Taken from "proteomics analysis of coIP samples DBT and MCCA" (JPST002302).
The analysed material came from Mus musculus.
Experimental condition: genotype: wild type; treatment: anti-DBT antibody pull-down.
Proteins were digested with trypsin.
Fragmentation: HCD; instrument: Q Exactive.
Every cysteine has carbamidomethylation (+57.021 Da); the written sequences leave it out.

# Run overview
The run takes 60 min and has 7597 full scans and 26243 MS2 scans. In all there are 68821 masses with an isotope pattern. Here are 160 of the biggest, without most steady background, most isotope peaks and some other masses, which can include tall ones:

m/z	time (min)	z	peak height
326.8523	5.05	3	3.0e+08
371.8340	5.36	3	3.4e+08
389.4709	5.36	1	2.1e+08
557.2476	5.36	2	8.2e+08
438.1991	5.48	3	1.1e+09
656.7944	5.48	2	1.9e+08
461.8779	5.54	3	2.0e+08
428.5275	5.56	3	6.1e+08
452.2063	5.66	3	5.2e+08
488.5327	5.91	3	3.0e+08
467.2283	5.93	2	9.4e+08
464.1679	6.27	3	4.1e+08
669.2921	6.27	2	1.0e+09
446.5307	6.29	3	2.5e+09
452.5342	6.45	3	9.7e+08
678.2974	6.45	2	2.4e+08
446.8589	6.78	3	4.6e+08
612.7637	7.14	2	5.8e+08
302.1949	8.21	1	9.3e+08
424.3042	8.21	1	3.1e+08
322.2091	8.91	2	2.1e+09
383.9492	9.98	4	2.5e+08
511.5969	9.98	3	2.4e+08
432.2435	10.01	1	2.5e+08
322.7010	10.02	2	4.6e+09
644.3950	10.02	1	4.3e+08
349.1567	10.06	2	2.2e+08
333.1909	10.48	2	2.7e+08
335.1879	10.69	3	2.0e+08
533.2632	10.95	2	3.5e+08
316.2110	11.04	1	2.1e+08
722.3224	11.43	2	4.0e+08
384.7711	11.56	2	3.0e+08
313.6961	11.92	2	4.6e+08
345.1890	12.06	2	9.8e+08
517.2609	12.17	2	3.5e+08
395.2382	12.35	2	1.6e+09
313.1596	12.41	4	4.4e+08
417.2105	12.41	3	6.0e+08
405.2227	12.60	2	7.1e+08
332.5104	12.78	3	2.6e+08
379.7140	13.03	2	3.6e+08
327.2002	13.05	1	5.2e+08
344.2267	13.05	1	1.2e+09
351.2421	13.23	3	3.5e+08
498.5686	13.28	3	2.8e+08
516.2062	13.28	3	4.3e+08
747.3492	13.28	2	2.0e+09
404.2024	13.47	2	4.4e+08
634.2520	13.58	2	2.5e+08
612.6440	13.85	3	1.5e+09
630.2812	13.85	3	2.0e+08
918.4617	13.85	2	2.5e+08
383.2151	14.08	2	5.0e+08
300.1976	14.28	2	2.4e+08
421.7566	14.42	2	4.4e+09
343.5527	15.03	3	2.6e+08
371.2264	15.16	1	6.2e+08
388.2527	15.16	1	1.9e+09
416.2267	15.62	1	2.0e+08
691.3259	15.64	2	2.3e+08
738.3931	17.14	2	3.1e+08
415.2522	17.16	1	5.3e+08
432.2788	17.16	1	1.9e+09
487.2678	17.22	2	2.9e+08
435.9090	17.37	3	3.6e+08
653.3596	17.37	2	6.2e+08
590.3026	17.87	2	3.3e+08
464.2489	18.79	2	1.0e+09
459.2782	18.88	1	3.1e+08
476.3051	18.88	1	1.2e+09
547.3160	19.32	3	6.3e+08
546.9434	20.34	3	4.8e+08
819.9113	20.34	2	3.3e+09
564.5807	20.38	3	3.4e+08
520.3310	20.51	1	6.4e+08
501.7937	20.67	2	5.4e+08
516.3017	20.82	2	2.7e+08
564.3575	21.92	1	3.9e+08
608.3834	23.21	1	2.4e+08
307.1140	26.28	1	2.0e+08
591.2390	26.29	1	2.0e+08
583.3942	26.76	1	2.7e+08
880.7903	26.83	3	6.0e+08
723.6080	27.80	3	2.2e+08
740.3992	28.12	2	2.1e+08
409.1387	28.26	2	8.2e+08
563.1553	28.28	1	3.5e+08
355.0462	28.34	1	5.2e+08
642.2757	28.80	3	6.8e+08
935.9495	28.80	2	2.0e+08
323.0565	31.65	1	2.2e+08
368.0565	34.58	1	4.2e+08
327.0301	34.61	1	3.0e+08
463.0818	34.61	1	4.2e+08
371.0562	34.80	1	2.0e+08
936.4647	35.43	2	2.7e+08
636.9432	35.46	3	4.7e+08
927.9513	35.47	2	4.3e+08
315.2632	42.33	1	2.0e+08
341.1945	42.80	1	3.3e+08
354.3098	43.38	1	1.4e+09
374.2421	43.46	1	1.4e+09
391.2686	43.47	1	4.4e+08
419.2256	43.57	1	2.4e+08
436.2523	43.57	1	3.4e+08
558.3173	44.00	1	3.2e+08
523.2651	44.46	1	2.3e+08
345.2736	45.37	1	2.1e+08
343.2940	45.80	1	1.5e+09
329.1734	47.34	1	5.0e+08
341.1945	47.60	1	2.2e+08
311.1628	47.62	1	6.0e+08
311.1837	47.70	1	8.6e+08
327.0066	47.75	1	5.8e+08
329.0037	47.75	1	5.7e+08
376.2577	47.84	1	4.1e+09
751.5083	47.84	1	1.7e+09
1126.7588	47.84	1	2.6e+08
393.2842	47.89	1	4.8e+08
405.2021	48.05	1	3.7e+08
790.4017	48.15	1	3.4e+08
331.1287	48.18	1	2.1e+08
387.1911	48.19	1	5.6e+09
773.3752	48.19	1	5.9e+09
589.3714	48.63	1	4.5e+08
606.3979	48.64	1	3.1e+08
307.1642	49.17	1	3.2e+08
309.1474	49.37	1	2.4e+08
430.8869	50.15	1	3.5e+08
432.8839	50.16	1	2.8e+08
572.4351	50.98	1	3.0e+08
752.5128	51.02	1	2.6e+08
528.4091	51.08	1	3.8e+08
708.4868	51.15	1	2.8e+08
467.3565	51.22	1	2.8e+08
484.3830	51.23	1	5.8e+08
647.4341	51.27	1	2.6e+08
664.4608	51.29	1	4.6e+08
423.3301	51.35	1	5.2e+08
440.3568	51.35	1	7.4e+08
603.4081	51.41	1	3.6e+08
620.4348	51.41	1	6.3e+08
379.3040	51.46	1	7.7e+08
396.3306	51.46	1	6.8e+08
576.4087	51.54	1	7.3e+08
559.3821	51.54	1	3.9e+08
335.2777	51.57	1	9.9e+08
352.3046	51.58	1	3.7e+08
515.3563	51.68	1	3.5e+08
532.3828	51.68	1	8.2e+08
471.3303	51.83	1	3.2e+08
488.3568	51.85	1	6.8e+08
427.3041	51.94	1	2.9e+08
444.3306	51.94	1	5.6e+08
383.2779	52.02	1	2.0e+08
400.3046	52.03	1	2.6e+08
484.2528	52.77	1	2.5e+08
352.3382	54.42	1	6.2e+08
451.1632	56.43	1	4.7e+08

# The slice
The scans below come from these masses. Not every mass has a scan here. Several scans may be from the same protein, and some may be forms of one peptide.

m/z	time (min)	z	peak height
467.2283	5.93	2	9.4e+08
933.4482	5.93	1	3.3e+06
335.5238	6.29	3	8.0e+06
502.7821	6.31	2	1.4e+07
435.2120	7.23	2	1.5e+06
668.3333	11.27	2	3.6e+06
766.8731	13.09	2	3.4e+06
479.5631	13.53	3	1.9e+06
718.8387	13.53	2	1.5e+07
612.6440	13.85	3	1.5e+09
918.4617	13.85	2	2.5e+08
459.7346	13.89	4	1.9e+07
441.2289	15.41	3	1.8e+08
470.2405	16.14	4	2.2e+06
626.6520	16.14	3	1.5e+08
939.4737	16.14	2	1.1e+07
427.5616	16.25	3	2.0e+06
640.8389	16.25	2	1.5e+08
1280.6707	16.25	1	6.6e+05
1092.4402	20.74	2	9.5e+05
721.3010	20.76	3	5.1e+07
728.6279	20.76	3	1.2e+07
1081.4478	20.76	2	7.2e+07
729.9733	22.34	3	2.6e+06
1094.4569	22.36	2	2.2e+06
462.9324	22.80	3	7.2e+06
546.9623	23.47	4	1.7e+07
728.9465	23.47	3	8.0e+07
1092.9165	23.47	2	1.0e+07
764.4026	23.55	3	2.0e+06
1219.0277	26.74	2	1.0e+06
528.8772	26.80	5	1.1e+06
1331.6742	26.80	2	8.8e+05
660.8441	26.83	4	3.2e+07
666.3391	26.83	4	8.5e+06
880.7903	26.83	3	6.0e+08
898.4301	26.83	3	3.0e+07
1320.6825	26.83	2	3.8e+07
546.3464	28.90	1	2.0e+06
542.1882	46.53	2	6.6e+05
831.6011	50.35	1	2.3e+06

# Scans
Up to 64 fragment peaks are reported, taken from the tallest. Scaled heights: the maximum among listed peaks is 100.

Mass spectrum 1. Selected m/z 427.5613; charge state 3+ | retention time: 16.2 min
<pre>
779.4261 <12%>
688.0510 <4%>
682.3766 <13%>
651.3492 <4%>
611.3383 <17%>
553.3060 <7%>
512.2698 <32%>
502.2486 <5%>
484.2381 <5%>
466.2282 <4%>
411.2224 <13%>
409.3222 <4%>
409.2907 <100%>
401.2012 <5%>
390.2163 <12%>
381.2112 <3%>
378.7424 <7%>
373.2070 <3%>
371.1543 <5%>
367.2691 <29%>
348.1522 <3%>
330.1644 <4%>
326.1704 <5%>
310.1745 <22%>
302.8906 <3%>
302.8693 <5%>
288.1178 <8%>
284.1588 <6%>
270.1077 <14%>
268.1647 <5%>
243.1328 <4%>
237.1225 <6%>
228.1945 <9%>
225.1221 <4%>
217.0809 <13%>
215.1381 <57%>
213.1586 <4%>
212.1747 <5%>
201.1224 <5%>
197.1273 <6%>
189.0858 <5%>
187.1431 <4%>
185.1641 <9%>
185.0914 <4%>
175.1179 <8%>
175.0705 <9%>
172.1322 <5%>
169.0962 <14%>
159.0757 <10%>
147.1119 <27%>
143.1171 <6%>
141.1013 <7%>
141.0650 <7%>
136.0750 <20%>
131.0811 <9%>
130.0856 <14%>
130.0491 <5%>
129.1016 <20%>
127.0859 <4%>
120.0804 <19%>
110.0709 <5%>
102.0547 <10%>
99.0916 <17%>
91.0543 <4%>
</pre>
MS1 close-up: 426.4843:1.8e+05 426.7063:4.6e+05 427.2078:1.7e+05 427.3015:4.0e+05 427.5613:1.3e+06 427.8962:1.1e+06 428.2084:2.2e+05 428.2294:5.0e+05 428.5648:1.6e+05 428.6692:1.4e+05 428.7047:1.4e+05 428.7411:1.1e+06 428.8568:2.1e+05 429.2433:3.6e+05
Proposed peptide: ASELTPAVTTYK
Confidence: 99%
Protein: Immunoglobulin G-binding protein G (spg, P06654, Streptococcus sp.), a common contaminant
Assigned peaks:
mz,ion
147.1119,y1
310.1745,y2
411.2224,y3
512.2698,y4
611.3383,y5
682.3766,y6
779.4261,y7
390.2163,y7²⁺
159.0757,b2
288.1178,b3
401.2012,b4
502.2486,b5
129.1016,y1-H2O
130.0856,y1-NH3
381.2112,y7-H2O²⁺
141.0650,b2-H2O
270.1077,b3-H2O
484.2381,b5-H2O
131.0811,a2
373.2070,a4
268.1647,int PAV
330.1644,int SEL
102.0547,immonium E
136.0750,immonium Y

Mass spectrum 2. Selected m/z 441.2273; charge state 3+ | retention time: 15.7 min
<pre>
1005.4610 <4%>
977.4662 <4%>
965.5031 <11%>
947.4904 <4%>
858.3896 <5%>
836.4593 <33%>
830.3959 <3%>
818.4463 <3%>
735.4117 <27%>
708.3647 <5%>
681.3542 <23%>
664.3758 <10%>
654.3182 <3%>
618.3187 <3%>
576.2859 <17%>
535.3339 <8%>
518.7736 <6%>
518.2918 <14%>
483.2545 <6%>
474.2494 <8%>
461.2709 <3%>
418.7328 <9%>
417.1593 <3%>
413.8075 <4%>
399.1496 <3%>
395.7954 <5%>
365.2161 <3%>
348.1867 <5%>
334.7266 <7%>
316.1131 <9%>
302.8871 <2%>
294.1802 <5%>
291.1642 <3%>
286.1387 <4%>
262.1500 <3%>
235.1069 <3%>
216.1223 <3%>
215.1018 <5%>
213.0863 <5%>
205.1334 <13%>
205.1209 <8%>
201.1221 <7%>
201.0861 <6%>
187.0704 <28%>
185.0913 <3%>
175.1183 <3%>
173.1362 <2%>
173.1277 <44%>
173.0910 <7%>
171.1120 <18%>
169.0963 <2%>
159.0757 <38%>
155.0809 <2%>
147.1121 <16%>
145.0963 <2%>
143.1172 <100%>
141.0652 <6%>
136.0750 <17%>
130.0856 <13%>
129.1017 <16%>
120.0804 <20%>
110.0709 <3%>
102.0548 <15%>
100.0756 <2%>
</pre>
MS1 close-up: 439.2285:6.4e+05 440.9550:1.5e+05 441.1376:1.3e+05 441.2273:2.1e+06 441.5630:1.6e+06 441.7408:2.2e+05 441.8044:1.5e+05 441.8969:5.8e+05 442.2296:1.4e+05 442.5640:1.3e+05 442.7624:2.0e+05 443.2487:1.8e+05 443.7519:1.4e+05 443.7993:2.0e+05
Proposed peptide: not identified

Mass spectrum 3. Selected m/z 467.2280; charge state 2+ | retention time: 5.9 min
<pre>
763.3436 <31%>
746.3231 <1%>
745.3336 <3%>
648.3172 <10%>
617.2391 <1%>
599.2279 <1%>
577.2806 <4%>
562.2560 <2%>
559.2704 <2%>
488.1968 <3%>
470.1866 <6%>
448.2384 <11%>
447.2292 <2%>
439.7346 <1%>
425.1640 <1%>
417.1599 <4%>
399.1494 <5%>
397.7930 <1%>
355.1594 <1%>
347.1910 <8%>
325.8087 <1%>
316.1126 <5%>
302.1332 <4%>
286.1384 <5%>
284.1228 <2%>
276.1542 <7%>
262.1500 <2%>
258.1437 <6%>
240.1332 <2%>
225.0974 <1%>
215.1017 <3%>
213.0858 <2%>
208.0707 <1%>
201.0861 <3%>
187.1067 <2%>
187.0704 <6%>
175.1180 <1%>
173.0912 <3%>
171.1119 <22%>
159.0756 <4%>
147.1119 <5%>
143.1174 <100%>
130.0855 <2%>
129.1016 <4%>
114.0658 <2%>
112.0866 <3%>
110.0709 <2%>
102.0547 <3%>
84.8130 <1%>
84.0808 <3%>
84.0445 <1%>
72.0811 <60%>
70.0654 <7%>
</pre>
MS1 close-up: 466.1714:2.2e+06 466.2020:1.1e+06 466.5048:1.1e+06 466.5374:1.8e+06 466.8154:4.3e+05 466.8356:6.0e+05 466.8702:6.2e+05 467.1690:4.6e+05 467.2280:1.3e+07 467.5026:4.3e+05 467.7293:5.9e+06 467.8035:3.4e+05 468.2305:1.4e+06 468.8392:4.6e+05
Proposed peptide: AVDAETAEK
Confidence: 99%
Protein: Immunoglobulin G-binding protein G (spg, P06654, Streptococcus sp.), a common contaminant
Assigned peaks:
mz,ion
147.1119,y1
276.1542,y2
347.1910,y3
448.2384,y4
577.2806,y5
648.3172,y6
763.3436,y7
171.1119,b2
286.1384,b3
129.1016,y1-H2O
130.0855,y1-NH3
559.2704,y5-H2O
745.3336,y7-H2O
746.3231,y7-NH3
143.1174,a2
258.1437,a3
159.0756,int DA-CO
173.0912,int TA
187.0704,int DA
187.1067,int VD-CO
201.0861,int AE
215.1017,int VD
284.1228,int AET-H2O
302.1332,int AET
316.1126,int DAE
417.1599,int DAET
72.0811,immonium V
84.0445,immonium E-H2O
84.0808,immonium K-NH3
102.0547,immonium E

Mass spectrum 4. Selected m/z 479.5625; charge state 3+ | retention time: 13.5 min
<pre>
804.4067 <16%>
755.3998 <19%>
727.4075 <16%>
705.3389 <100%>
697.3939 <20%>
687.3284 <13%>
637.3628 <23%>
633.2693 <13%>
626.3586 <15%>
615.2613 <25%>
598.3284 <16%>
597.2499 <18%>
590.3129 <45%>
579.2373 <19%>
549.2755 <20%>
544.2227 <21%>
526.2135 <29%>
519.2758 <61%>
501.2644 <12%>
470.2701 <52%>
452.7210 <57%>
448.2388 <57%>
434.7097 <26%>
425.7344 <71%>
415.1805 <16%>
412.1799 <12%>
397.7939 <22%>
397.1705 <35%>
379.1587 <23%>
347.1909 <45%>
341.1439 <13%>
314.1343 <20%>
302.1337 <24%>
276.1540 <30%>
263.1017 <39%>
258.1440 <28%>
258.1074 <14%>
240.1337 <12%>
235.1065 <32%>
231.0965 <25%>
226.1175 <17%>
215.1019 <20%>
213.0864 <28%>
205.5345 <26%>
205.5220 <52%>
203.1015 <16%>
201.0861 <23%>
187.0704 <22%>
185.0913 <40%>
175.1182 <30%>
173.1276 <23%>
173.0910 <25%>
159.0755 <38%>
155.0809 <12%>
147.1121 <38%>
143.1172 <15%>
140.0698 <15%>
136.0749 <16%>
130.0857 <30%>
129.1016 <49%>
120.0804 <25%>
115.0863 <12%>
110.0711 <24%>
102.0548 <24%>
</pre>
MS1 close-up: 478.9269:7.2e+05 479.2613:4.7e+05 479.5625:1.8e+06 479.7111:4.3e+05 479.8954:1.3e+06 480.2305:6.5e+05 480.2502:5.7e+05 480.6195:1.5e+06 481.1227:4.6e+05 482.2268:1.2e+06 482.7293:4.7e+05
Proposed peptide: ETTTEAVDAATAEK
Confidence: 99%
Protein: Immunoglobulin G-binding protein G (spg, P06654, Streptococcus sp.), a common contaminant
Assigned peaks:
mz,ion
147.1121,y1
276.1540,y2
347.1909,y3
448.2388,y4
519.2758,y5
590.3129,y6
705.3389,y7
804.4067,y8
231.0965,b2
633.2693,b6
129.1016,y1-H2O
130.0857,y1-NH3
258.1440,y2-H2O
501.2644,y5-H2O
687.3284,y7-H2O
213.0864,b2-H2O
314.1343,b3-H2O
415.1805,b4-H2O
544.2227,b5-H2O
615.2613,b6-H2O
102.0548,a1
203.1015,a2
258.1074,int DAA
302.1337,int TEA

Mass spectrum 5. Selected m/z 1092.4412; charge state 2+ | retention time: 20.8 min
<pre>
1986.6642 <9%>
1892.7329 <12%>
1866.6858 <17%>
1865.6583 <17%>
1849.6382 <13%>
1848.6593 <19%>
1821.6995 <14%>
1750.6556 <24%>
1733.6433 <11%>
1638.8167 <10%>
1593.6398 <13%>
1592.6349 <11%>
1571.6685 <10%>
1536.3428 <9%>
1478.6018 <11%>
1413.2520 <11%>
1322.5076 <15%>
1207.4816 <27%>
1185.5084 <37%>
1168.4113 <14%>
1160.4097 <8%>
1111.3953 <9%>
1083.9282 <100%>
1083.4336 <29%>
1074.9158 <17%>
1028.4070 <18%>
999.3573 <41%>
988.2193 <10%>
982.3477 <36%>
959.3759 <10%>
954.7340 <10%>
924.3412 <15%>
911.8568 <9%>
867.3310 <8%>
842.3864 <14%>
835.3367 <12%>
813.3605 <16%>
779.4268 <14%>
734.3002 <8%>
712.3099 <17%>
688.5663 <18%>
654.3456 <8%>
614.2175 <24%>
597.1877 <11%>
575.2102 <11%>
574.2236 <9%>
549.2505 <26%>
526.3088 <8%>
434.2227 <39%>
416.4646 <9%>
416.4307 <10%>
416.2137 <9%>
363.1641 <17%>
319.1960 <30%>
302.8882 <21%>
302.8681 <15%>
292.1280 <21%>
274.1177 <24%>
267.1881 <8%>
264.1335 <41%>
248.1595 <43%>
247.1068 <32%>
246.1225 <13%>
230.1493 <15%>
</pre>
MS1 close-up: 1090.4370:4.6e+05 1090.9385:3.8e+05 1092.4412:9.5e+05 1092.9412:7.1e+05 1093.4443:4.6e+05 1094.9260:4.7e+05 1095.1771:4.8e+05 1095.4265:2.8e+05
Proposed peptide: QYANDNGVDGEWTYDDATK and a sodium ion in place of a proton (+21.982 Da), position not fixed by the fragments
Confidence: 90%
Protein: Immunoglobulin G-binding protein G (spg, P06654, Streptococcus sp.), a common contaminant
Assigned peaks:
mz,ion
248.1595,y2
319.1960,y3
434.2227,y4
549.2505,y5
712.3099,y6
813.3605,y7
1185.5084,y10
1322.5076,y11
1478.6018,y13
1592.6349,y14
1821.6995,y16
1892.7329,y17
1028.4070,y18²⁺
292.1280,b2
363.1641,b3
1750.6556,b15
1865.6583,b16
230.1493,y2-H2O
416.2137,y4-H2O
274.1177,b2-H2O
574.2236,b5-H2O
575.2102,b5-NH3
982.3477,b9-NH3
1168.4113,b11-NH3
1733.6433,b15-NH3
1848.6593,b16-NH3
264.1335,a2
1083.4336,precursor-H2O²⁺
1083.9282,precursor-NH3²⁺
1593.6398,y14+i

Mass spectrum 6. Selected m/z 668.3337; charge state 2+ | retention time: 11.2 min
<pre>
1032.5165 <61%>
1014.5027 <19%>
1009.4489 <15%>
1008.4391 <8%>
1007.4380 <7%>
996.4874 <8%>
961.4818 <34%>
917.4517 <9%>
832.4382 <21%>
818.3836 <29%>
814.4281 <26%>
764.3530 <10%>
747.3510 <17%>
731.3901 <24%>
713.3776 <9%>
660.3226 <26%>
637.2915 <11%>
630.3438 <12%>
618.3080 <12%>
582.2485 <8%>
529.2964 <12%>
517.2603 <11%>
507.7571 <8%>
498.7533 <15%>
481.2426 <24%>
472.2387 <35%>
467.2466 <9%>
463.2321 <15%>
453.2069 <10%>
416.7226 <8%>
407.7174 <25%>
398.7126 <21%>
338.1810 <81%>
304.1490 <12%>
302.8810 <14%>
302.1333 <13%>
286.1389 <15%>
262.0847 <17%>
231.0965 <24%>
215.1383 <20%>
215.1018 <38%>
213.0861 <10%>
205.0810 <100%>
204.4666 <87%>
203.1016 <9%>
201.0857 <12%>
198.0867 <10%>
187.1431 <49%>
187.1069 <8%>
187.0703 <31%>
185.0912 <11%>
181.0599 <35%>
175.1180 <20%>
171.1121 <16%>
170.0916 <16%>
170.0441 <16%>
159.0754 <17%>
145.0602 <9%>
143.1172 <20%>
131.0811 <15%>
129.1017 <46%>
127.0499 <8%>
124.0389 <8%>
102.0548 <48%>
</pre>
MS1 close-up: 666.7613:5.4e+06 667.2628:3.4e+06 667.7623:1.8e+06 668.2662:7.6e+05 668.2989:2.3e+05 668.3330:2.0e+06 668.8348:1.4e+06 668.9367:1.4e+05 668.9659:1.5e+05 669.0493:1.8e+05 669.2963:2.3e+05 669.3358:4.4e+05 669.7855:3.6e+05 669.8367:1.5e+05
Proposed peptide: TLKGETTTEAVDA
Confidence: 99%
Protein: Immunoglobulin G-binding protein G (spg, P06654, Streptococcus sp.), a common contaminant
Assigned peaks:
mz,ion
205.0810,y2
304.1490,y3
215.1383,b2
529.2964,b5
630.3438,b6
731.3901,b7
832.4382,b8
416.7226,b8²⁺
961.4818,b9
481.2426,b9²⁺
1032.5165,b10
187.0703,y2-H2O
286.1389,y3-H2O
713.3776,b7-H2O
814.4281,b8-H2O
407.7174,b8-H2O²⁺
472.2387,b9-H2O²⁺
1014.5027,b10-H2O
507.7571,b10-H2O²⁺
187.1431,a2
302.1333,int TEA
102.0548,immonium E

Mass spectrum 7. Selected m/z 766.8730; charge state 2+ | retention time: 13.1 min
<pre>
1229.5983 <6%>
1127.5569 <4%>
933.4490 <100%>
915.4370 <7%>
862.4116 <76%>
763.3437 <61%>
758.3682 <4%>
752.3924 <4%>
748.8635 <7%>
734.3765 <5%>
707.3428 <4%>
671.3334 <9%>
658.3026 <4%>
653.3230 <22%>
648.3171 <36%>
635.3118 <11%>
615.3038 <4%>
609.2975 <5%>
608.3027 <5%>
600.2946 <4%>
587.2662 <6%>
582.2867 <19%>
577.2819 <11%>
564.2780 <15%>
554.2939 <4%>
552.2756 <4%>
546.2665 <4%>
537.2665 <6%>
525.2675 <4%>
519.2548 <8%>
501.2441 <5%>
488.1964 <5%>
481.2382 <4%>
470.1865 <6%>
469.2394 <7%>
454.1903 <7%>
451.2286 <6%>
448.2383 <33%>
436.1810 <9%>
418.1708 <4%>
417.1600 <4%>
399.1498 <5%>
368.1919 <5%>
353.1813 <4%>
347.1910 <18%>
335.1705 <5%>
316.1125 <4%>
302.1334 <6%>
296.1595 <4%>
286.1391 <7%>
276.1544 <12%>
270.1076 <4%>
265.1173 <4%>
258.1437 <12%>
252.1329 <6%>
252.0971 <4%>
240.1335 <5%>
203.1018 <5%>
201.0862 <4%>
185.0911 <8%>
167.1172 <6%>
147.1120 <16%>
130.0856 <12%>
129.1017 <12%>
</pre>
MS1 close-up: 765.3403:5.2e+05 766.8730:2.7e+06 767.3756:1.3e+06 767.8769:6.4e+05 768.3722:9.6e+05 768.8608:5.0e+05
Proposed peptide: GET(-18.01)TTKAVDAETAEK
Confidence: 45%
Runners-up: GE(-18.01)TTTKAVDAETAEK (30%); GETTT(-18.01)KAVDAETAEK (10%)
Protein: Immunoglobulin G-binding protein G (spg, P06654, Streptococcus sp.), a common contaminant, if the peptide is right
Assigned peaks under the best match:
mz,ion
147.1120,y1
276.1544,y2
347.1910,y3
448.2383,y4
577.2819,y5
648.3171,y6
763.3437,y7
862.4116,y8
933.4490,y9
270.1076,b3
600.2946,b6
671.3334,b7
129.1017,y1-H2O
130.0856,y1-NH3
258.1437,y2-H2O
915.4370,y9-H2O
252.0971,b3-H2O
454.1903,b5-H2O
582.2867,b6-H2O
653.3230,b7-H2O
752.3924,b8-H2O
185.0911,int T(-18.01)T
201.0862,int AE
203.1018,int TT
286.1391,int T(-18.01)TT
302.1334,int AET
316.1125,int DAE
417.1600,int DAET

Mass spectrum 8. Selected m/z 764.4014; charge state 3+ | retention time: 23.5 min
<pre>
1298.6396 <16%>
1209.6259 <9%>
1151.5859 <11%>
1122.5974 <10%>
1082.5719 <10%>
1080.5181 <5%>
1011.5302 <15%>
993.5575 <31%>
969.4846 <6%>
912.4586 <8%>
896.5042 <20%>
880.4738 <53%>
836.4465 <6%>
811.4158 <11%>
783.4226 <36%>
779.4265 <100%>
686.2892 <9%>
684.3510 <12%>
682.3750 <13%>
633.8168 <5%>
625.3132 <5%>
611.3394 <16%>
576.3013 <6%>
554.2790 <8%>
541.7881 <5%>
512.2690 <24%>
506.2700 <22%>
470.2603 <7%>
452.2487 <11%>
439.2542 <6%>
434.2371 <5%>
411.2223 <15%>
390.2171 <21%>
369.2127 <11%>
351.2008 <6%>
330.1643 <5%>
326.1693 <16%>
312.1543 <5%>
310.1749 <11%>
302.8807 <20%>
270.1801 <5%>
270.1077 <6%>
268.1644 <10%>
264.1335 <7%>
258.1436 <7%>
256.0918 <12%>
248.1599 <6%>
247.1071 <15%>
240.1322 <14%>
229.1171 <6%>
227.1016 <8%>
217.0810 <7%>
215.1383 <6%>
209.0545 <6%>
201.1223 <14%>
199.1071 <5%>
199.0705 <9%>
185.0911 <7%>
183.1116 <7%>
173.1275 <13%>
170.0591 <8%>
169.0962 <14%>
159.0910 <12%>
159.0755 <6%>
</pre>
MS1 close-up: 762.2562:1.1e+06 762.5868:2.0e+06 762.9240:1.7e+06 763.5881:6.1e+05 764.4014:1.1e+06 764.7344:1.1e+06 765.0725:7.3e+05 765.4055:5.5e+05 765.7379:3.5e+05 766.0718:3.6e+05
Against scan 1, the neutral mass is about 1010.52 Da heavier. Recurring here: scan 1's y2, y3, y4, y5, y6, y7 and y7²⁺. Moved by the same mass: that scan's b3 to 1298.6396 (b12 here).
Proposed peptide: VTEKPEVIDASELTPAVTTYK
Confidence: 99%
Protein: Immunoglobulin G-binding protein G (spg, P06654, Streptococcus sp.), a common contaminant
Assigned peaks:
mz,ion
310.1749,y2
411.2223,y3
512.2690,y4
611.3394,y5
682.3750,y6
779.4265,y7
390.2171,y7²⁺
880.4738,y8
993.5575,y9
1122.5974,y10
1209.6259,y11
201.1223,b2
330.1643,b3
684.3510,b6
783.4226,b7
896.5042,b8
1011.5302,b9
506.2700,b9²⁺
1082.5719,b10
541.7881,b10²⁺
1298.6396,b12
183.1116,b2-H2O
312.1543,b3-H2O
1151.5859,b11-H2O
576.3013,b11-H2O²⁺
173.1275,a2
159.0755,int AS
169.0962,int PA
199.0705,int SE-H2O
199.1071,int TP
215.1383,int LT
217.0810,int SE
227.1016,int PE
229.1171,int EV
240.1322,int EK-H2O
258.1436,int EK
268.1644,int PAV
326.1693,int PEV
369.2127,int TPAV
439.2542,int PEVI
470.2603,int PAVTT
554.2790,int PEVID
625.3132,int PEVIDA

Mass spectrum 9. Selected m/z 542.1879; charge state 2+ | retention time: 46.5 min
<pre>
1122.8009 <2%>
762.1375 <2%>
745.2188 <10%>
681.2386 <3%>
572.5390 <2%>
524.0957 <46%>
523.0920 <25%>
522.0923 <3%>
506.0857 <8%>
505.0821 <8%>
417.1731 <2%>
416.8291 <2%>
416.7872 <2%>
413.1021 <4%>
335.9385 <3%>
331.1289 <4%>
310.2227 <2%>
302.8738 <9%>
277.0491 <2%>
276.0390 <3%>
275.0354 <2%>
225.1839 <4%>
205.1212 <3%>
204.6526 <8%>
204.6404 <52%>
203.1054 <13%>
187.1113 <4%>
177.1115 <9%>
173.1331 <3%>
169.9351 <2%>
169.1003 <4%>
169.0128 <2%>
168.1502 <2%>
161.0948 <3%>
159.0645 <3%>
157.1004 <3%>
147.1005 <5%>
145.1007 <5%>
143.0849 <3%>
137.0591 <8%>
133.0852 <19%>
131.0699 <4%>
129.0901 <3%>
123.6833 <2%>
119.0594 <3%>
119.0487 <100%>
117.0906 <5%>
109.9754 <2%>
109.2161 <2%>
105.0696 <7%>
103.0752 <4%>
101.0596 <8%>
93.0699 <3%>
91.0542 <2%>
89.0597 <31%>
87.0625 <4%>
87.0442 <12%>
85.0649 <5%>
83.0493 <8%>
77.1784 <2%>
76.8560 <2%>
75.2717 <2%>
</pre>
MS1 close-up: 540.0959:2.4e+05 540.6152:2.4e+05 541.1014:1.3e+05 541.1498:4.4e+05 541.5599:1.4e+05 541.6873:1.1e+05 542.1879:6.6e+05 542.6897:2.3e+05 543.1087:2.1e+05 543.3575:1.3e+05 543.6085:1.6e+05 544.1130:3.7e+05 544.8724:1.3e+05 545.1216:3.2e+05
Proposed peptide: unidentified

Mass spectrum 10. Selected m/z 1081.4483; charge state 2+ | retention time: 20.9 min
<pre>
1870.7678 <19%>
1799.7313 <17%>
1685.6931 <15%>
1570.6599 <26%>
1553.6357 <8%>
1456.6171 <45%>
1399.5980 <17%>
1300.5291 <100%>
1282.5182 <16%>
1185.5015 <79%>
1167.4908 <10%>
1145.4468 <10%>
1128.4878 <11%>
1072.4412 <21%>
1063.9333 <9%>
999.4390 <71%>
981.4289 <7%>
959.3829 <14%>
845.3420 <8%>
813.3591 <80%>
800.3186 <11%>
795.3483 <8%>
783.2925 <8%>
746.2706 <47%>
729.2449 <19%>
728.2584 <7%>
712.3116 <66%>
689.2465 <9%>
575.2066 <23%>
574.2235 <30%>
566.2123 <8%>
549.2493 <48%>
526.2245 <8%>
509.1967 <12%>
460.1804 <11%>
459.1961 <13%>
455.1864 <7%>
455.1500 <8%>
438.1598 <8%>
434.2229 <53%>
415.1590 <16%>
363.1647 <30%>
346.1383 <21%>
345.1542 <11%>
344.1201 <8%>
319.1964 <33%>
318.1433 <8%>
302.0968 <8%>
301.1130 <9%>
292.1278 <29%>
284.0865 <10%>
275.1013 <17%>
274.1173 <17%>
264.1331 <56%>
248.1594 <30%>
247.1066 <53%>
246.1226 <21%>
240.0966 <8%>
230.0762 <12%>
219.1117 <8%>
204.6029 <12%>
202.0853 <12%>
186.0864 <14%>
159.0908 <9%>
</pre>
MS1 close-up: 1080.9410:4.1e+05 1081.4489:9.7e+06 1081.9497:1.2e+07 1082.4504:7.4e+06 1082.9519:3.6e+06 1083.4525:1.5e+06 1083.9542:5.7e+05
Relative to scan 5, this peptide measures about 21.99 Da lighter. Recurring here: that scan's b3, y2, y3, y4, y5, y6, y7 and y10. Shifted by that mass: that scan's y11 to 1300.5291, y13 to 1456.6171, y14 to 1570.6599, y16 to 1799.7313, y17 to 1870.7678.
Proposed peptide: QYANDNGVDGEWTYDDATK
Confidence: 99%
Protein: Immunoglobulin G-binding protein G (spg, P06654, Streptococcus sp.), a common contaminant
Assigned peaks:
mz,ion
248.1594,y2
319.1964,y3
434.2229,y4
549.2493,y5
712.3116,y6
813.3591,y7
999.4390,y8
1128.4878,y9
1185.5015,y10
1300.5291,y11
1399.5980,y12
1456.6171,y13
1570.6599,y14
1685.6931,y15
1799.7313,y16
1870.7678,y17
292.1278,b2
363.1647,b3
795.3483,y7-H2O
981.4289,y8-H2O
1167.4908,y10-H2O
1282.5182,y11-H2O
1553.6357,y14-NH3
274.1173,b2-H2O
275.1013,b2-NH3
345.1542,b3-H2O
346.1383,b3-NH3
459.1961,b4-H2O
460.1804,b4-NH3
574.2235,b5-H2O
575.2066,b5-NH3
689.2465,b6-NH3
746.2706,b7-NH3
845.3420,b8-NH3
959.3829,b9-H2O
1145.4468,b11-H2O
264.1331,a2
1072.4412,precursor-H2O²⁺
186.0864,int AN
230.0762,int ND
284.0865,int DGE-H2O
301.1130,int AND
302.0968,int DGE
344.1201,int NDN
415.1590,int ANDN
159.0908,immonium W

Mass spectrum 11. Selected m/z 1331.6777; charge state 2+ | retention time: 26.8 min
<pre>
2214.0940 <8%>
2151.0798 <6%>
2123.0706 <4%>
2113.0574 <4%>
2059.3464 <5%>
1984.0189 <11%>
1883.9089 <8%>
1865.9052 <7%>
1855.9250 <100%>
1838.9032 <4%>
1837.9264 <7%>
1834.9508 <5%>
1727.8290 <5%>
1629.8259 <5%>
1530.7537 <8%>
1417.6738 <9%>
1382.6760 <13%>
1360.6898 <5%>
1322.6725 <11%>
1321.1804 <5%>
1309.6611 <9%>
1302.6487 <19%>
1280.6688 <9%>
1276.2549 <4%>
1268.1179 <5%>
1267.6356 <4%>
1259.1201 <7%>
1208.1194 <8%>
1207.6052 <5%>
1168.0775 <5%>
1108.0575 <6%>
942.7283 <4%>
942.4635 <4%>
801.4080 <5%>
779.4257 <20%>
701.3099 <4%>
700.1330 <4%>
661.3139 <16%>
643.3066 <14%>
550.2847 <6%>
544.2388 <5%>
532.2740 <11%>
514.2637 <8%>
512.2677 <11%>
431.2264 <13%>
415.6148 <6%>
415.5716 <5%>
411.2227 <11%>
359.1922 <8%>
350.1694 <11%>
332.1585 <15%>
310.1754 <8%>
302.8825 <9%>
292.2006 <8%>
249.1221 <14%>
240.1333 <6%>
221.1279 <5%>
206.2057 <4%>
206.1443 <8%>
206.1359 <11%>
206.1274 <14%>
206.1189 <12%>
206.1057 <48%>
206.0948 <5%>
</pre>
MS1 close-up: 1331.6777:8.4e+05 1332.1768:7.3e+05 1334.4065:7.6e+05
Compared with scan 8, this peptide measures about 371.16 Da heavier. Shared peaks include scan 8's y2, y3, y4 and y7. Moved by the same mass: scan 8's b9 to 1382.6760 (b12 here).
Proposed peptide: TFTVTEKPEVIDASELTPAVTTYK plus a sodium ion in place of a proton (+21.982 Da), site not determined
Confidence: 90%
Protein: Immunoglobulin G-binding protein G (spg, P06654, Streptococcus sp.), a common contaminant
Assigned peaks:
mz,ion
310.1754,y2
411.2227,y3
512.2677,y4
779.4257,y7
1280.6688,y12
1417.6738,y13
1530.7537,y14
1629.8259,y15
1855.9250,y17
1984.0189,y18
2113.0574,y19
2214.0940,y20
1207.6052,y22²⁺
249.1221,b2
350.1694,b3
550.2847,b5
1382.6760,b12
1883.9089,b17
942.4635,b17²⁺
2151.0798,b20
1837.9264,y17-H2O
1838.9032,y17-NH3
332.1585,b3-H2O
431.2264,b4-H2O
532.2740,b5-H2O
661.3139,b6-H2O
1865.9052,b17-H2O
1168.0775,b22-H2O²⁺
221.1279,a2
2123.0706,a20
1322.6725,precursor-H2O²⁺
359.1922,int TEK

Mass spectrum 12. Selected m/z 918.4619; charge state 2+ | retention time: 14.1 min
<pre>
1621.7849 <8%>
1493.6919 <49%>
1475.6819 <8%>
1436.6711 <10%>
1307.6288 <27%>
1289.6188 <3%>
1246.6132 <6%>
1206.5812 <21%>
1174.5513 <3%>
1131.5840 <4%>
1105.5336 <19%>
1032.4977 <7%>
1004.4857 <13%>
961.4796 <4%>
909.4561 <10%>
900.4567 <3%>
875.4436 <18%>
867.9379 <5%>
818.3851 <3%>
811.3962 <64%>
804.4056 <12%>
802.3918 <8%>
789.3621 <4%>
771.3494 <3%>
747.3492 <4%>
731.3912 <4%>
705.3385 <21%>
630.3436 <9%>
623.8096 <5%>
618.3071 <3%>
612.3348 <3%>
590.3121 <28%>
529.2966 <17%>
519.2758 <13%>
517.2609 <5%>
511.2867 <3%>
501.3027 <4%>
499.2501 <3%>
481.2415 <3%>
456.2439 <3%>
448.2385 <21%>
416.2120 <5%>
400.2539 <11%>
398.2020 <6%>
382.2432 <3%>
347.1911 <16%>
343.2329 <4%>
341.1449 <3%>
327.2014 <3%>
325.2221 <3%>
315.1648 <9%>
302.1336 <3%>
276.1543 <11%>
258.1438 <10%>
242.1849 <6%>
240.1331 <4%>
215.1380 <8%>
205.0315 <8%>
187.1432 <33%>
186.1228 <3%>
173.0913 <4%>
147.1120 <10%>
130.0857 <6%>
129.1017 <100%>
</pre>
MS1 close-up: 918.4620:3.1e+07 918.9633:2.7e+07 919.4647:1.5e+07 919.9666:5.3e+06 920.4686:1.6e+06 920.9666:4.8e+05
Relative to scan 4, this peptide measures about 399.24 Da heavier. The peaks in common include scan 4's y1, y2, y3, y4, y5, y6, y7 and y8. Shifted by that mass: that scan's b2 to 630.3436 (b6 here).
Proposed peptide: TLKGETTTEAVDAATAEK
Confidence: 99%
Protein: Immunoglobulin G-binding protein G (spg, P06654, Streptococcus sp.), a common contaminant
Assigned peaks:
mz,ion
147.1120,y1
276.1543,y2
347.1911,y3
448.2385,y4
519.2758,y5
590.3121,y6
705.3385,y7
804.4056,y8
875.4436,y9
1004.4857,y10
1105.5336,y11
1206.5812,y12
1307.6288,y13
1436.6711,y14
1493.6919,y15
747.3492,y15²⁺
1621.7849,y16
811.3962,y16²⁺
867.9379,y17²⁺
215.1380,b2
343.2329,b3
400.2539,b4
529.2966,b5
630.3436,b6
731.3912,b7
961.4796,b9
481.2415,b9²⁺
1131.5840,b11
1246.6132,b12
623.8096,b12²⁺
129.1017,y1-H2O
130.0857,y1-NH3
258.1438,y2-H2O
1289.6188,y13-H2O
1475.6819,y15-H2O
802.3918,y16-H2O²⁺
325.2221,b3-H2O
382.2432,b4-H2O
511.2867,b5-H2O
612.3348,b6-H2O
187.1432,a2
501.3027,a5
909.4561,precursor-H2O²⁺
173.0913,int AT
186.1228,int KG
242.1849,int LK
302.1336,int TEA
315.1648,int KGE
416.2120,int KGET

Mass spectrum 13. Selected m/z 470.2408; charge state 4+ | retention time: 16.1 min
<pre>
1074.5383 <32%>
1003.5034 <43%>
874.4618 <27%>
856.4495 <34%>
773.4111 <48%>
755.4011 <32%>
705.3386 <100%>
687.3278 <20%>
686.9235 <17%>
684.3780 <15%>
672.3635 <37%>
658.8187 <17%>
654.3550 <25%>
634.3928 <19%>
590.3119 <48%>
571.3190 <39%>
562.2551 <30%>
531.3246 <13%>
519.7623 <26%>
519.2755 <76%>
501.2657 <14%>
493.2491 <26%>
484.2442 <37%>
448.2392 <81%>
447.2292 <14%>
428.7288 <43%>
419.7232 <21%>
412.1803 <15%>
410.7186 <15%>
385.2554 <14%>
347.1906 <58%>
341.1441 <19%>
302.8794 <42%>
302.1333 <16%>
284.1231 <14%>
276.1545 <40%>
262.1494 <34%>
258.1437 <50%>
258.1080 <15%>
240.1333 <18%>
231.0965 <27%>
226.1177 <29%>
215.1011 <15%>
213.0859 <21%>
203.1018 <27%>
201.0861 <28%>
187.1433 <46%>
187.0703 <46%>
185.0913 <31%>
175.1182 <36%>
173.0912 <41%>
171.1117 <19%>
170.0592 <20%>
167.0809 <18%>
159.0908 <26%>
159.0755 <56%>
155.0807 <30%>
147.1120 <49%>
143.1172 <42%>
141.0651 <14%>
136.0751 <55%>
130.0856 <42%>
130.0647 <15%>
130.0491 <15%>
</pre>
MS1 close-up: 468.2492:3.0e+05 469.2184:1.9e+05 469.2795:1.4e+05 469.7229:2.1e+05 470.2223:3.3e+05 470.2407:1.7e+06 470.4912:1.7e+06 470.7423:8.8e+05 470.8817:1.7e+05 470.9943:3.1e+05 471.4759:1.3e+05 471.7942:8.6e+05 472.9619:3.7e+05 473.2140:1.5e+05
Against scan 12, this peptide measures about 42.02 Da heavier. Shared peaks include scan 12's y1, y2, y3, y4, y5, y6 and y7. Moved by the same mass: scan 12's b5 to 571.3190, b6 to 672.3635, b7 to 773.4111, b9 to 1003.5034.
Proposed peptide: (+42.01)-TLKGETTTEAVDAATAEK
Confidence: 90%
Protein: Immunoglobulin G-binding protein G (spg, P06654, Streptococcus sp.), a common contaminant
Assigned peaks:
mz,ion
147.1120,y1
276.1545,y2
347.1906,y3
448.2392,y4
519.2755,y5
590.3119,y6
705.3386,y7
571.3190,b5
672.3635,b6
773.4111,b7
874.4618,b8
1003.5034,b9
1074.5383,b10
130.0856,y1-NH3
258.1437,y2-H2O
501.2657,y5-H2O
687.3278,y7-H2O
654.3550,b6-H2O
755.4011,b7-H2O
856.4495,b8-H2O
428.7288,b8-H2O²⁺
493.2491,b9-H2O²⁺
143.1172,int AV-CO
155.0807,int AT-H2O
159.0755,int GE-CO
171.1117,int AV
173.0912,int AT
185.0913,int TT-H2O
187.0703,int GE
201.0861,int EA
203.1018,int TT
213.0859,int ET-H2O
215.1011,int VD
231.0965,int ET
258.1080,int DAA
284.1231,int TEA-H2O
302.1333,int TEA

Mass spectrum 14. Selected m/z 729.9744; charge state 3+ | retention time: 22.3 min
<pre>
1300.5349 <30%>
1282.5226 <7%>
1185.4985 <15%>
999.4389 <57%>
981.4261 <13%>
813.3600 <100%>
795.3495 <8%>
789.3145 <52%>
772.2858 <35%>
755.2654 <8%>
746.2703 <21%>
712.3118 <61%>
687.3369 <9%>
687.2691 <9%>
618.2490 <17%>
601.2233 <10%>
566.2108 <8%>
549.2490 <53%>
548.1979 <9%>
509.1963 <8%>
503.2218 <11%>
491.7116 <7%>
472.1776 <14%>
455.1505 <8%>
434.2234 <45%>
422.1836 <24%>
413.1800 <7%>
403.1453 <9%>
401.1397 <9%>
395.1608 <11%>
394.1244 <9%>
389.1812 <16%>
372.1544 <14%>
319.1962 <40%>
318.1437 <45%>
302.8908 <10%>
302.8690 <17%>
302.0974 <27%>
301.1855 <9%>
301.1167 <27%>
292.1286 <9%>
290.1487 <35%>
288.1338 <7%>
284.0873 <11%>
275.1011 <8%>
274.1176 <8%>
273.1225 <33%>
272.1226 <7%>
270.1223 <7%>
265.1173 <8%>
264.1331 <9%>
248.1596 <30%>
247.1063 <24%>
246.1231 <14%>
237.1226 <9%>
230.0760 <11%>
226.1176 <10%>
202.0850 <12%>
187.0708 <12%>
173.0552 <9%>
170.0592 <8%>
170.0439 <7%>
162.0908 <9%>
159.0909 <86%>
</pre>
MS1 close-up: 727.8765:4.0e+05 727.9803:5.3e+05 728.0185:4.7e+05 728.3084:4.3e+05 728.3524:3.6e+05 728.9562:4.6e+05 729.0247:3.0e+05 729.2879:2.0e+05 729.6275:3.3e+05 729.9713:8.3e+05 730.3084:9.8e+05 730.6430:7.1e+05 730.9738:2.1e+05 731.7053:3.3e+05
Relative to scan 10, the neutral mass is about 26.02 Da heavier. Recurring here: that scan's y3, y4, y5, y6, y7, y8, y10 and y11. Moved by the same mass: that scan's b2 to 318.1437, b3 to 389.1812.
Proposed peptide: (+26.02)-QYANDNGVDGEWTYDDATK
Confidence: 85%
Protein: Immunoglobulin G-binding protein G (spg, P06654, Streptococcus sp.), a common contaminant
Assigned peaks:
mz,ion
248.1596,y2
319.1962,y3
434.2234,y4
549.2490,y5
712.3118,y6
813.3600,y7
999.4389,y8
1185.4985,y10
1300.5349,y11
318.1437,b2
389.1812,b3
503.2218,b4
618.2490,b5
789.3145,b7
301.1855,y3-H2O
795.3495,y7-H2O
981.4261,y8-H2O
491.7116,y8-NH3²⁺
1282.5226,y11-H2O
301.1167,b2-NH3
372.1544,b3-NH3
601.2233,b5-NH3
772.2858,b7-NH3
290.1487,a2
173.0552,int DG
187.0708,int GE
230.0760,int ND
237.1226,int TY-CO
247.1063,int TY-H2O
265.1173,int TY
270.1223,int WT-H2O
272.1226,int GVD
284.0873,int DGE-H2O
288.1338,int WT
302.0974,int DGE
394.1244,int YDD
401.1397,int NDNG
403.1453,int DDAT
159.0909,immonium W

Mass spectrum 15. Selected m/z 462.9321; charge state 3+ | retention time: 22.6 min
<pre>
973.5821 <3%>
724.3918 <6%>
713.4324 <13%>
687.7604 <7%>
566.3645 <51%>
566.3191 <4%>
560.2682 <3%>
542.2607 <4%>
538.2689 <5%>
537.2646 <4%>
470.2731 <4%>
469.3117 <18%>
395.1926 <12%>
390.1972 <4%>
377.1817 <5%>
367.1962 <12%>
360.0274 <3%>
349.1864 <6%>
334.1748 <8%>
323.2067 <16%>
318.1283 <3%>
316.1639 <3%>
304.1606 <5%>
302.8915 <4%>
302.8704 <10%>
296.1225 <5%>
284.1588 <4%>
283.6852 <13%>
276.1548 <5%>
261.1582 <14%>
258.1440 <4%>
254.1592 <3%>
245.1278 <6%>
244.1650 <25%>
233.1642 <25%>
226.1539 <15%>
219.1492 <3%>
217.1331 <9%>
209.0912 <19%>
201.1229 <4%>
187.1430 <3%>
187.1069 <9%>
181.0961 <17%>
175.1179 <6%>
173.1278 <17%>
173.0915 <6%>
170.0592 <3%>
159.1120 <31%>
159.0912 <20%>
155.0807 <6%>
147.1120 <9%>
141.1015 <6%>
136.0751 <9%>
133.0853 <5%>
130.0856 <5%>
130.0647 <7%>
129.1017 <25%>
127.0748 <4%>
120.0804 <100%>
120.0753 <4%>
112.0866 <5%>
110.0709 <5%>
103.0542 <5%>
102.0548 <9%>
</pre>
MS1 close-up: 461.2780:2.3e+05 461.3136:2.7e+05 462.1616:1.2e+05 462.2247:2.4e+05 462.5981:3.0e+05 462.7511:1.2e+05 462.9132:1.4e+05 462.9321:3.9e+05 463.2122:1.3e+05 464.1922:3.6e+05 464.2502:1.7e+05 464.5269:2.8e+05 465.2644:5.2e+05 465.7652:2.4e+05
Proposed peptide: not identified

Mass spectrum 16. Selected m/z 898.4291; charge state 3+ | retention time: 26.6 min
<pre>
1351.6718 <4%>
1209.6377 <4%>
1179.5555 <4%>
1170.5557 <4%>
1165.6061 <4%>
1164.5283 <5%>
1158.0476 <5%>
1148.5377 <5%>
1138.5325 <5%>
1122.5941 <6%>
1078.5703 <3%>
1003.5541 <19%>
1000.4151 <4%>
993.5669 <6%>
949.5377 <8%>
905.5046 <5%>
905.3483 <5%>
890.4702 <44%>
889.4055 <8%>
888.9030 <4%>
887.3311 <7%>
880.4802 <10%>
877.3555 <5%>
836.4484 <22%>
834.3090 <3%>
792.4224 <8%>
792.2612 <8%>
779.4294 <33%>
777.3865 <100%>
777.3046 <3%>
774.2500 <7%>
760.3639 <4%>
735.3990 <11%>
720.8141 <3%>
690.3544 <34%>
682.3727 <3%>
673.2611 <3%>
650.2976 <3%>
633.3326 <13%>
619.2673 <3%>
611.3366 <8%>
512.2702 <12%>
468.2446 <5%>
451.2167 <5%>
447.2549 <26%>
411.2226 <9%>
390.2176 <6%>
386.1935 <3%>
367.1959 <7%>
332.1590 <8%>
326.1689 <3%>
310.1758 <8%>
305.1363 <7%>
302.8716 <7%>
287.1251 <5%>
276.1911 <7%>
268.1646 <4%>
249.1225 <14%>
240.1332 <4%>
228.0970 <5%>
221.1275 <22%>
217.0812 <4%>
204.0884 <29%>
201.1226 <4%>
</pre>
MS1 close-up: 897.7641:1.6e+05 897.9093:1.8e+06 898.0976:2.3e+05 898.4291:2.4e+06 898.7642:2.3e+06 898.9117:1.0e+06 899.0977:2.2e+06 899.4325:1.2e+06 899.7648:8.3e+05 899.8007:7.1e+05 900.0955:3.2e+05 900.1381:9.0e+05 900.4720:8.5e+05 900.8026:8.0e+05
Proposed peptide: TFTVTEKPEVIDASELTPAVTTYK, carrying an iron(III) ion in place of three protons (+52.911 Da) at an undetermined site
Confidence: 40%
Protein: Immunoglobulin G-binding protein G (spg, P06654, Streptococcus sp.), a common contaminant, if the peptide is right
Assigned peaks:
mz,ion
310.1758,y2
411.2226,y3
512.2702,y4
611.3366,y5
682.3727,y6
779.4294,y7
390.2176,y7²⁺
880.4802,y8
993.5669,y9
1122.5941,y10
1209.6377,y11
249.1225,b2
332.1590,b3-H2O
221.1275,a2
268.1646,int PAV
326.1689,int PEV

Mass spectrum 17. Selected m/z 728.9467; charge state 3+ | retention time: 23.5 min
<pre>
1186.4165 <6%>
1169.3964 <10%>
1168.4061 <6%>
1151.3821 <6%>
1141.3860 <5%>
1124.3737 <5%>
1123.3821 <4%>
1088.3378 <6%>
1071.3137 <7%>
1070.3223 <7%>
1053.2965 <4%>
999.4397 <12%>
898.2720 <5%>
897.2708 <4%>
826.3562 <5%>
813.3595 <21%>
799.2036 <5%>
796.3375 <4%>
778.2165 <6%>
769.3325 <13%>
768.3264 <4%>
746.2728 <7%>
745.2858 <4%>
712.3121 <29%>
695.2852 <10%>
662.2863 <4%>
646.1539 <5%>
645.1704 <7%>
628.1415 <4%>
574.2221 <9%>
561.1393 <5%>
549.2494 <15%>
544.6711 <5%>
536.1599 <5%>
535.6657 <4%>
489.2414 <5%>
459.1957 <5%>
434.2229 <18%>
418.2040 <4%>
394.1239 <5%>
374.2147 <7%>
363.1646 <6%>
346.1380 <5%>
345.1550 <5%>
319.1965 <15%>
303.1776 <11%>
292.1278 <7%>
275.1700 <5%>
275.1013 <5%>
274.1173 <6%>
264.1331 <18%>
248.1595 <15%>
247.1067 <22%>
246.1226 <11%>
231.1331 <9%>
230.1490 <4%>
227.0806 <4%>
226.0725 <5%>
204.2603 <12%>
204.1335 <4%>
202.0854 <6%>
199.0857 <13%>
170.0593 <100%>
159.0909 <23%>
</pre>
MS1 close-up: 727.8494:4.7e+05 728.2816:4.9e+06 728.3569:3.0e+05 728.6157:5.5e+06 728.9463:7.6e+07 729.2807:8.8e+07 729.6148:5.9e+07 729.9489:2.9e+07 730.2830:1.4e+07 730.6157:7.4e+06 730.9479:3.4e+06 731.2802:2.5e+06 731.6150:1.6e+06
Proposed peptide: QYANDNGVDGVWTYDDATK with an iron(III) ion in place of three protons (+52.911 Da); the site is not settled
Confidence: 90%
Protein: Immunoglobulin G-binding protein G (spg, P06654, Streptococcus sp.), a common contaminant
Assigned peaks:
mz,ion
248.1595,y2
319.1965,y3
434.2229,y4
549.2494,y5
712.3121,y6
813.3595,y7
999.4397,y8
292.1278,b2
363.1646,b3
230.1490,y2-H2O
231.1331,y2-NH3
695.2852,y6-NH3
796.3375,y7-NH3
274.1173,b2-H2O
275.1013,b2-NH3
345.1550,b3-H2O
346.1380,b3-NH3
459.1957,b4-H2O
897.2708,b8-H2O
264.1331,a2
394.1239,int YDD
159.0909,immonium W

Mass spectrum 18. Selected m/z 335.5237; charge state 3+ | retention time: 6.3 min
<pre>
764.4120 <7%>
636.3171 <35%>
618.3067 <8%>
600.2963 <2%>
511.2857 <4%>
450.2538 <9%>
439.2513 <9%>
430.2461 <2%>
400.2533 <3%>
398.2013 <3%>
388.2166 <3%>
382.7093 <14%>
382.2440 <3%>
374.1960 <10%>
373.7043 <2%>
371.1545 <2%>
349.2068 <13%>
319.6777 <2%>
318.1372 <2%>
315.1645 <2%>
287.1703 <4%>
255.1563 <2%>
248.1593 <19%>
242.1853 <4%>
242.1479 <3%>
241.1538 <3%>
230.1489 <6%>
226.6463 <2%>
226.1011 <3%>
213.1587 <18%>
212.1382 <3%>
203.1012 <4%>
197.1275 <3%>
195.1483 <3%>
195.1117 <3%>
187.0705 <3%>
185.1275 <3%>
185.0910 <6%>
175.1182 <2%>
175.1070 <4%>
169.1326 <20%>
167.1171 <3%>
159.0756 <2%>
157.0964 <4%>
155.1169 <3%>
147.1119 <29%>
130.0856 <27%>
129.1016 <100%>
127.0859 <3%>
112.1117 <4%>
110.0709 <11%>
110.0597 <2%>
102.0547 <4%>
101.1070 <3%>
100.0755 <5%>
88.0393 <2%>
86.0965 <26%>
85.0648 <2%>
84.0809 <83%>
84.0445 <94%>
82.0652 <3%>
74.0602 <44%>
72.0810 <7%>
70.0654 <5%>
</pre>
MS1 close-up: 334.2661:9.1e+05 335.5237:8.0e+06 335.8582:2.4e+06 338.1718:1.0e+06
Proposed peptide: (+26.02)-TLKGETTTK
Confidence: 85%
Protein: Immunoglobulin G-binding protein G (spg, P06654, Streptococcus sp.), a common contaminant
Assigned peaks:
mz,ion
147.1119,y1
74.0602,y1²⁺
248.1593,y2
349.2068,y3
175.1070,y3²⁺
450.2538,y4
636.3171,y6
764.4120,y7
382.7093,y7²⁺
439.2513,y8²⁺
241.1538,b2
185.1275,b3²⁺
129.1016,y1-H2O
130.0856,y1-NH3
230.1489,y2-H2O
618.3067,y6-H2O
373.7043,y7-H2O²⁺
374.1960,y7-NH3²⁺
430.2461,y8-H2O²⁺
319.6777,b6-H2O²⁺
100.0755,a1
213.1587,a2
159.0756,int GE-CO
185.0910,int TT-H2O
187.0705,int GE
203.1012,int TT
242.1853,int LK
315.1645,int KGE
84.0445,immonium E-H2O
84.0809,immonium K-NH3
86.0965,immonium L/I
101.1070,immonium K
102.0547,immonium E

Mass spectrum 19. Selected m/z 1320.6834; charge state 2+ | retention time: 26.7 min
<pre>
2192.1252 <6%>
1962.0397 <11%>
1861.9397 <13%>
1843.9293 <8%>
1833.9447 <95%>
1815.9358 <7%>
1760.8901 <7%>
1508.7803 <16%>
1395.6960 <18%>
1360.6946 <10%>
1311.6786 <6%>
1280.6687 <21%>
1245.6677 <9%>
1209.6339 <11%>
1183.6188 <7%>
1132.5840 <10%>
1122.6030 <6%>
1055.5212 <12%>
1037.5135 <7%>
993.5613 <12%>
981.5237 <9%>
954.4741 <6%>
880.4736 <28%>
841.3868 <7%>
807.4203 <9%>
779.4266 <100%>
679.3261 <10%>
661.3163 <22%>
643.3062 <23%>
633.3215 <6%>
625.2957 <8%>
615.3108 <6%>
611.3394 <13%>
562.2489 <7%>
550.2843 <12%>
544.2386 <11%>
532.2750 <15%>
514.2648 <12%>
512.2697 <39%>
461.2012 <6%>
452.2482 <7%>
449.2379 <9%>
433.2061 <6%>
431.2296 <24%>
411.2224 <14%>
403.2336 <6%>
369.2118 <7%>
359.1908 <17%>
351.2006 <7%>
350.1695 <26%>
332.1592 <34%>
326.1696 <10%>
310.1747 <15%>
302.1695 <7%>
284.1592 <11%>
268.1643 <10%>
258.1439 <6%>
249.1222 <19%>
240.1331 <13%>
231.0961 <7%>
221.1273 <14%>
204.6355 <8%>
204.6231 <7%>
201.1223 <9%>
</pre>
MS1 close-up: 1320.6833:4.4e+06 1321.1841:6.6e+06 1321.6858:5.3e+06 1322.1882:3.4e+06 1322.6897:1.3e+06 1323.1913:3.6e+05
Relative to scan 11, this peptide measures about 21.99 Da lighter. The peaks in common include that scan's b2, b3, b5, y2, y3, y4, y7 and y12. Shifted by that mass: scan 11's b12 to 1360.6946, b17 to 1861.9397, y13 to 1395.6960, y14 to 1508.7803, y17 to 1833.9447.
Proposed peptide: TFTVTEKPEVIDASELTPAVTTYK
Confidence: 99%
Protein: Immunoglobulin G-binding protein G (spg, P06654, Streptococcus sp.), a common contaminant
Assigned peaks:
mz,ion
310.1747,y2
411.2224,y3
512.2697,y4
611.3394,y5
779.4266,y7
880.4736,y8
993.5613,y9
1122.6030,y10
1209.6339,y11
1280.6687,y12
1395.6960,y13
1508.7803,y14
1833.9447,y17
1962.0397,y18
981.5237,y18²⁺
2192.1252,y20
249.1222,b2
350.1695,b3
449.2379,b4
550.2843,b5
679.3261,b6
807.4203,b7
1132.5840,b10
1245.6677,b11
1360.6946,b12
1760.8901,b16
1861.9397,b17
1815.9358,y17-H2O
332.1592,b3-H2O
431.2296,b4-H2O
532.2750,b5-H2O
661.3163,b6-H2O
1843.9293,b17-H2O
221.1273,a2
1311.6786,precursor-H2O²⁺
201.1223,int TV
231.0961,int TE
240.1331,int EK-H2O
258.1439,int EK
268.1643,int PAV
284.1592,int TVT-H2O
302.1695,int TVT
326.1696,int PEV
359.1908,int TEK
369.2118,int TPAV
633.3215,int PAVTTY

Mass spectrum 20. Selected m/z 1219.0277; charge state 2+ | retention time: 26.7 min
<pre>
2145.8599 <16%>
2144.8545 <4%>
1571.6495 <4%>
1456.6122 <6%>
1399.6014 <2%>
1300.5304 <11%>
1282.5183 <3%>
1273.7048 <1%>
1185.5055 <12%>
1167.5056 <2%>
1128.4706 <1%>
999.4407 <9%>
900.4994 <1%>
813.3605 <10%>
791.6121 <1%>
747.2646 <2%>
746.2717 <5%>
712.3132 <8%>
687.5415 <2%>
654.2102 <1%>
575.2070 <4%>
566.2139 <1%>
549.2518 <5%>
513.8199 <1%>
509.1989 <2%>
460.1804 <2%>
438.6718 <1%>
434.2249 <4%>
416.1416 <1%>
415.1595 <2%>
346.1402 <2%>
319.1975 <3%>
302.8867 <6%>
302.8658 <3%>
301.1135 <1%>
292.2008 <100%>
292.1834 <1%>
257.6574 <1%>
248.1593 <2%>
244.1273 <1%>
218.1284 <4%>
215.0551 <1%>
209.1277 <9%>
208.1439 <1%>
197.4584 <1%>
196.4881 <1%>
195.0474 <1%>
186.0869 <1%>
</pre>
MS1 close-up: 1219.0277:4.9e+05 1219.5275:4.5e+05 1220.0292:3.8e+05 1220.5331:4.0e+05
Against scan 10, this peptide measures about 275.16 Da heavier. The peaks in common include scan 10's y5, y6, y7, y8, y10, y11, y12 and y13.
Proposed peptide: FKQYANDNGVDGEWTYDDATK
Confidence: 98%
Protein: Immunoglobulin G-binding protein G (spg, P06654, Streptococcus sp.), a common contaminant
Assigned peaks:
mz,ion
248.1593,y2
319.1975,y3
434.2249,y4
549.2518,y5
712.3132,y6
813.3605,y7
999.4407,y8
1185.5055,y10
1300.5304,y11
1399.6014,y12
1456.6122,y13
1282.5183,y11-H2O
2144.8545,y19-NH3
301.1135,int AND
415.1595,int ANDN

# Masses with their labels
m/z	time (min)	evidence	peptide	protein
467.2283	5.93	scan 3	AVDAETAEK	spg of Streptococcus sp., a contaminant
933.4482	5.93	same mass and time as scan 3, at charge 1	AVDAETAEK	spg of Streptococcus sp., a contaminant
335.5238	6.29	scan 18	(+26.02)-TLKGETTTK	spg of Streptococcus sp., a contaminant
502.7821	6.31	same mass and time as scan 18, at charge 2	(+26.02)-TLKGETTTK	spg of Streptococcus sp., a contaminant
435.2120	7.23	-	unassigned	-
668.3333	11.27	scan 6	TLKGETTTEAVDA	spg of Streptococcus sp., a contaminant
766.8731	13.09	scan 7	GET(-18.01)TTKAVDAETAEK (only a guess)	spg of Streptococcus sp., a contaminant, if the peptide is right
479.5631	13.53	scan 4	ETTTEAVDAATAEK	spg of Streptococcus sp., a contaminant
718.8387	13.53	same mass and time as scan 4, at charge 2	ETTTEAVDAATAEK	spg of Streptococcus sp., a contaminant
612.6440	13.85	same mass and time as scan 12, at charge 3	TLKGETTTEAVDAATAEK	spg of Streptococcus sp., a contaminant
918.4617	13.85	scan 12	TLKGETTTEAVDAATAEK	spg of Streptococcus sp., a contaminant
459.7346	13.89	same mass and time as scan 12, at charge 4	TLKGETTTEAVDAATAEK	spg of Streptococcus sp., a contaminant
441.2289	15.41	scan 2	unassigned	-
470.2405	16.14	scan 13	(+42.01)-TLKGETTTEAVDAATAEK	spg of Streptococcus sp., a contaminant
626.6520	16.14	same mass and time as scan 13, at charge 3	(+42.01)-TLKGETTTEAVDAATAEK	spg of Streptococcus sp., a contaminant
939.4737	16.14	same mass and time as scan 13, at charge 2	(+42.01)-TLKGETTTEAVDAATAEK	spg of Streptococcus sp., a contaminant
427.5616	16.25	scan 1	ASELTPAVTTYK	spg of Streptococcus sp., a contaminant
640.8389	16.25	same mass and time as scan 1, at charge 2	ASELTPAVTTYK	spg of Streptococcus sp., a contaminant
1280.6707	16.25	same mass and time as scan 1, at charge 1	ASELTPAVTTYK	spg of Streptococcus sp., a contaminant
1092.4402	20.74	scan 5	QYANDNGVDGEWTYDDATK plus a sodium ion in place of a proton (+21.982 Da), site not determined	spg of Streptococcus sp., a contaminant
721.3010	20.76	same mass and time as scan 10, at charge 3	QYANDNGVDGEWTYDDATK	spg of Streptococcus sp., a contaminant
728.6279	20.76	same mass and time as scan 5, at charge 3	QYANDNGVDGEWTYDDATK plus a sodium ion in place of a proton (+21.982 Da), site not determined	spg of Streptococcus sp., a contaminant
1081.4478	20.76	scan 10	QYANDNGVDGEWTYDDATK	spg of Streptococcus sp., a contaminant
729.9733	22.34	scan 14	(+26.02)-QYANDNGVDGEWTYDDATK	spg of Streptococcus sp., a contaminant
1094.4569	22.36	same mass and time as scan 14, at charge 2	(+26.02)-QYANDNGVDGEWTYDDATK	spg of Streptococcus sp., a contaminant
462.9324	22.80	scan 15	unassigned	-
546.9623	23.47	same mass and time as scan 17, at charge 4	QYANDNGVDGVWTYDDATK with an iron(III) ion in place of three protons (+52.911 Da); the site is not settled	spg of Streptococcus sp., a contaminant
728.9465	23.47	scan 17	QYANDNGVDGVWTYDDATK + an iron(III) ion in place of three protons (+52.911 Da) (site open)	spg of Streptococcus sp., a contaminant
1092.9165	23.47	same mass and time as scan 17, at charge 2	QYANDNGVDGVWTYDDATK + an iron(III) ion in place of three protons (+52.911 Da) (site open)	spg of Streptococcus sp., a contaminant
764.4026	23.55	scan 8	VTEKPEVIDASELTPAVTTYK	spg of Streptococcus sp., a contaminant
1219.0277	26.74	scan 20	FKQYANDNGVDGEWTYDDATK	spg of Streptococcus sp., a contaminant
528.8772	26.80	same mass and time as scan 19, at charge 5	TFTVTEKPEVIDASELTPAVTTYK	spg of Streptococcus sp., a contaminant
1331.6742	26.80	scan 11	TFTVTEKPEVIDASELTPAVTTYK and a sodium ion in place of a proton (+21.982 Da), position not fixed by the fragments	spg of Streptococcus sp., a contaminant
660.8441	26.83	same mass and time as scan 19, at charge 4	TFTVTEKPEVIDASELTPAVTTYK	spg of Streptococcus sp., a contaminant
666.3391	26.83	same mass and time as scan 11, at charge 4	TFTVTEKPEVIDASELTPAVTTYK with a sodium ion in place of a proton (+21.982 Da); the site is not settled	spg of Streptococcus sp., a contaminant
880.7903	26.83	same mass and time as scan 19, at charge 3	TFTVTEKPEVIDASELTPAVTTYK	spg of Streptococcus sp., a contaminant
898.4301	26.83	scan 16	TFTVTEKPEVIDASELTPAVTTYK with an iron(III) ion in place of three protons (+52.911 Da); the site is not settled (only a guess)	spg of Streptococcus sp., a contaminant, if the peptide is right
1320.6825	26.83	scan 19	TFTVTEKPEVIDASELTPAVTTYK	spg of Streptococcus sp., a contaminant
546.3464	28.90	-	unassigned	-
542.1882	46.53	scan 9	unassigned	-
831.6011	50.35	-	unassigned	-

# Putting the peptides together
- Scans 1, 3, 4, 5, 6, 8, 10, 11, 12, 13, 14, 17, 18, 19 and 20: 11 peptides of Immunoglobulin G-binding protein G (spg, P06654, Streptococcus sp.), a common contaminant. These scans cover residues 237-254, 256-300, 307-324 and 328-346 of its 448 residues. Scans 7 and 16 may belong here too.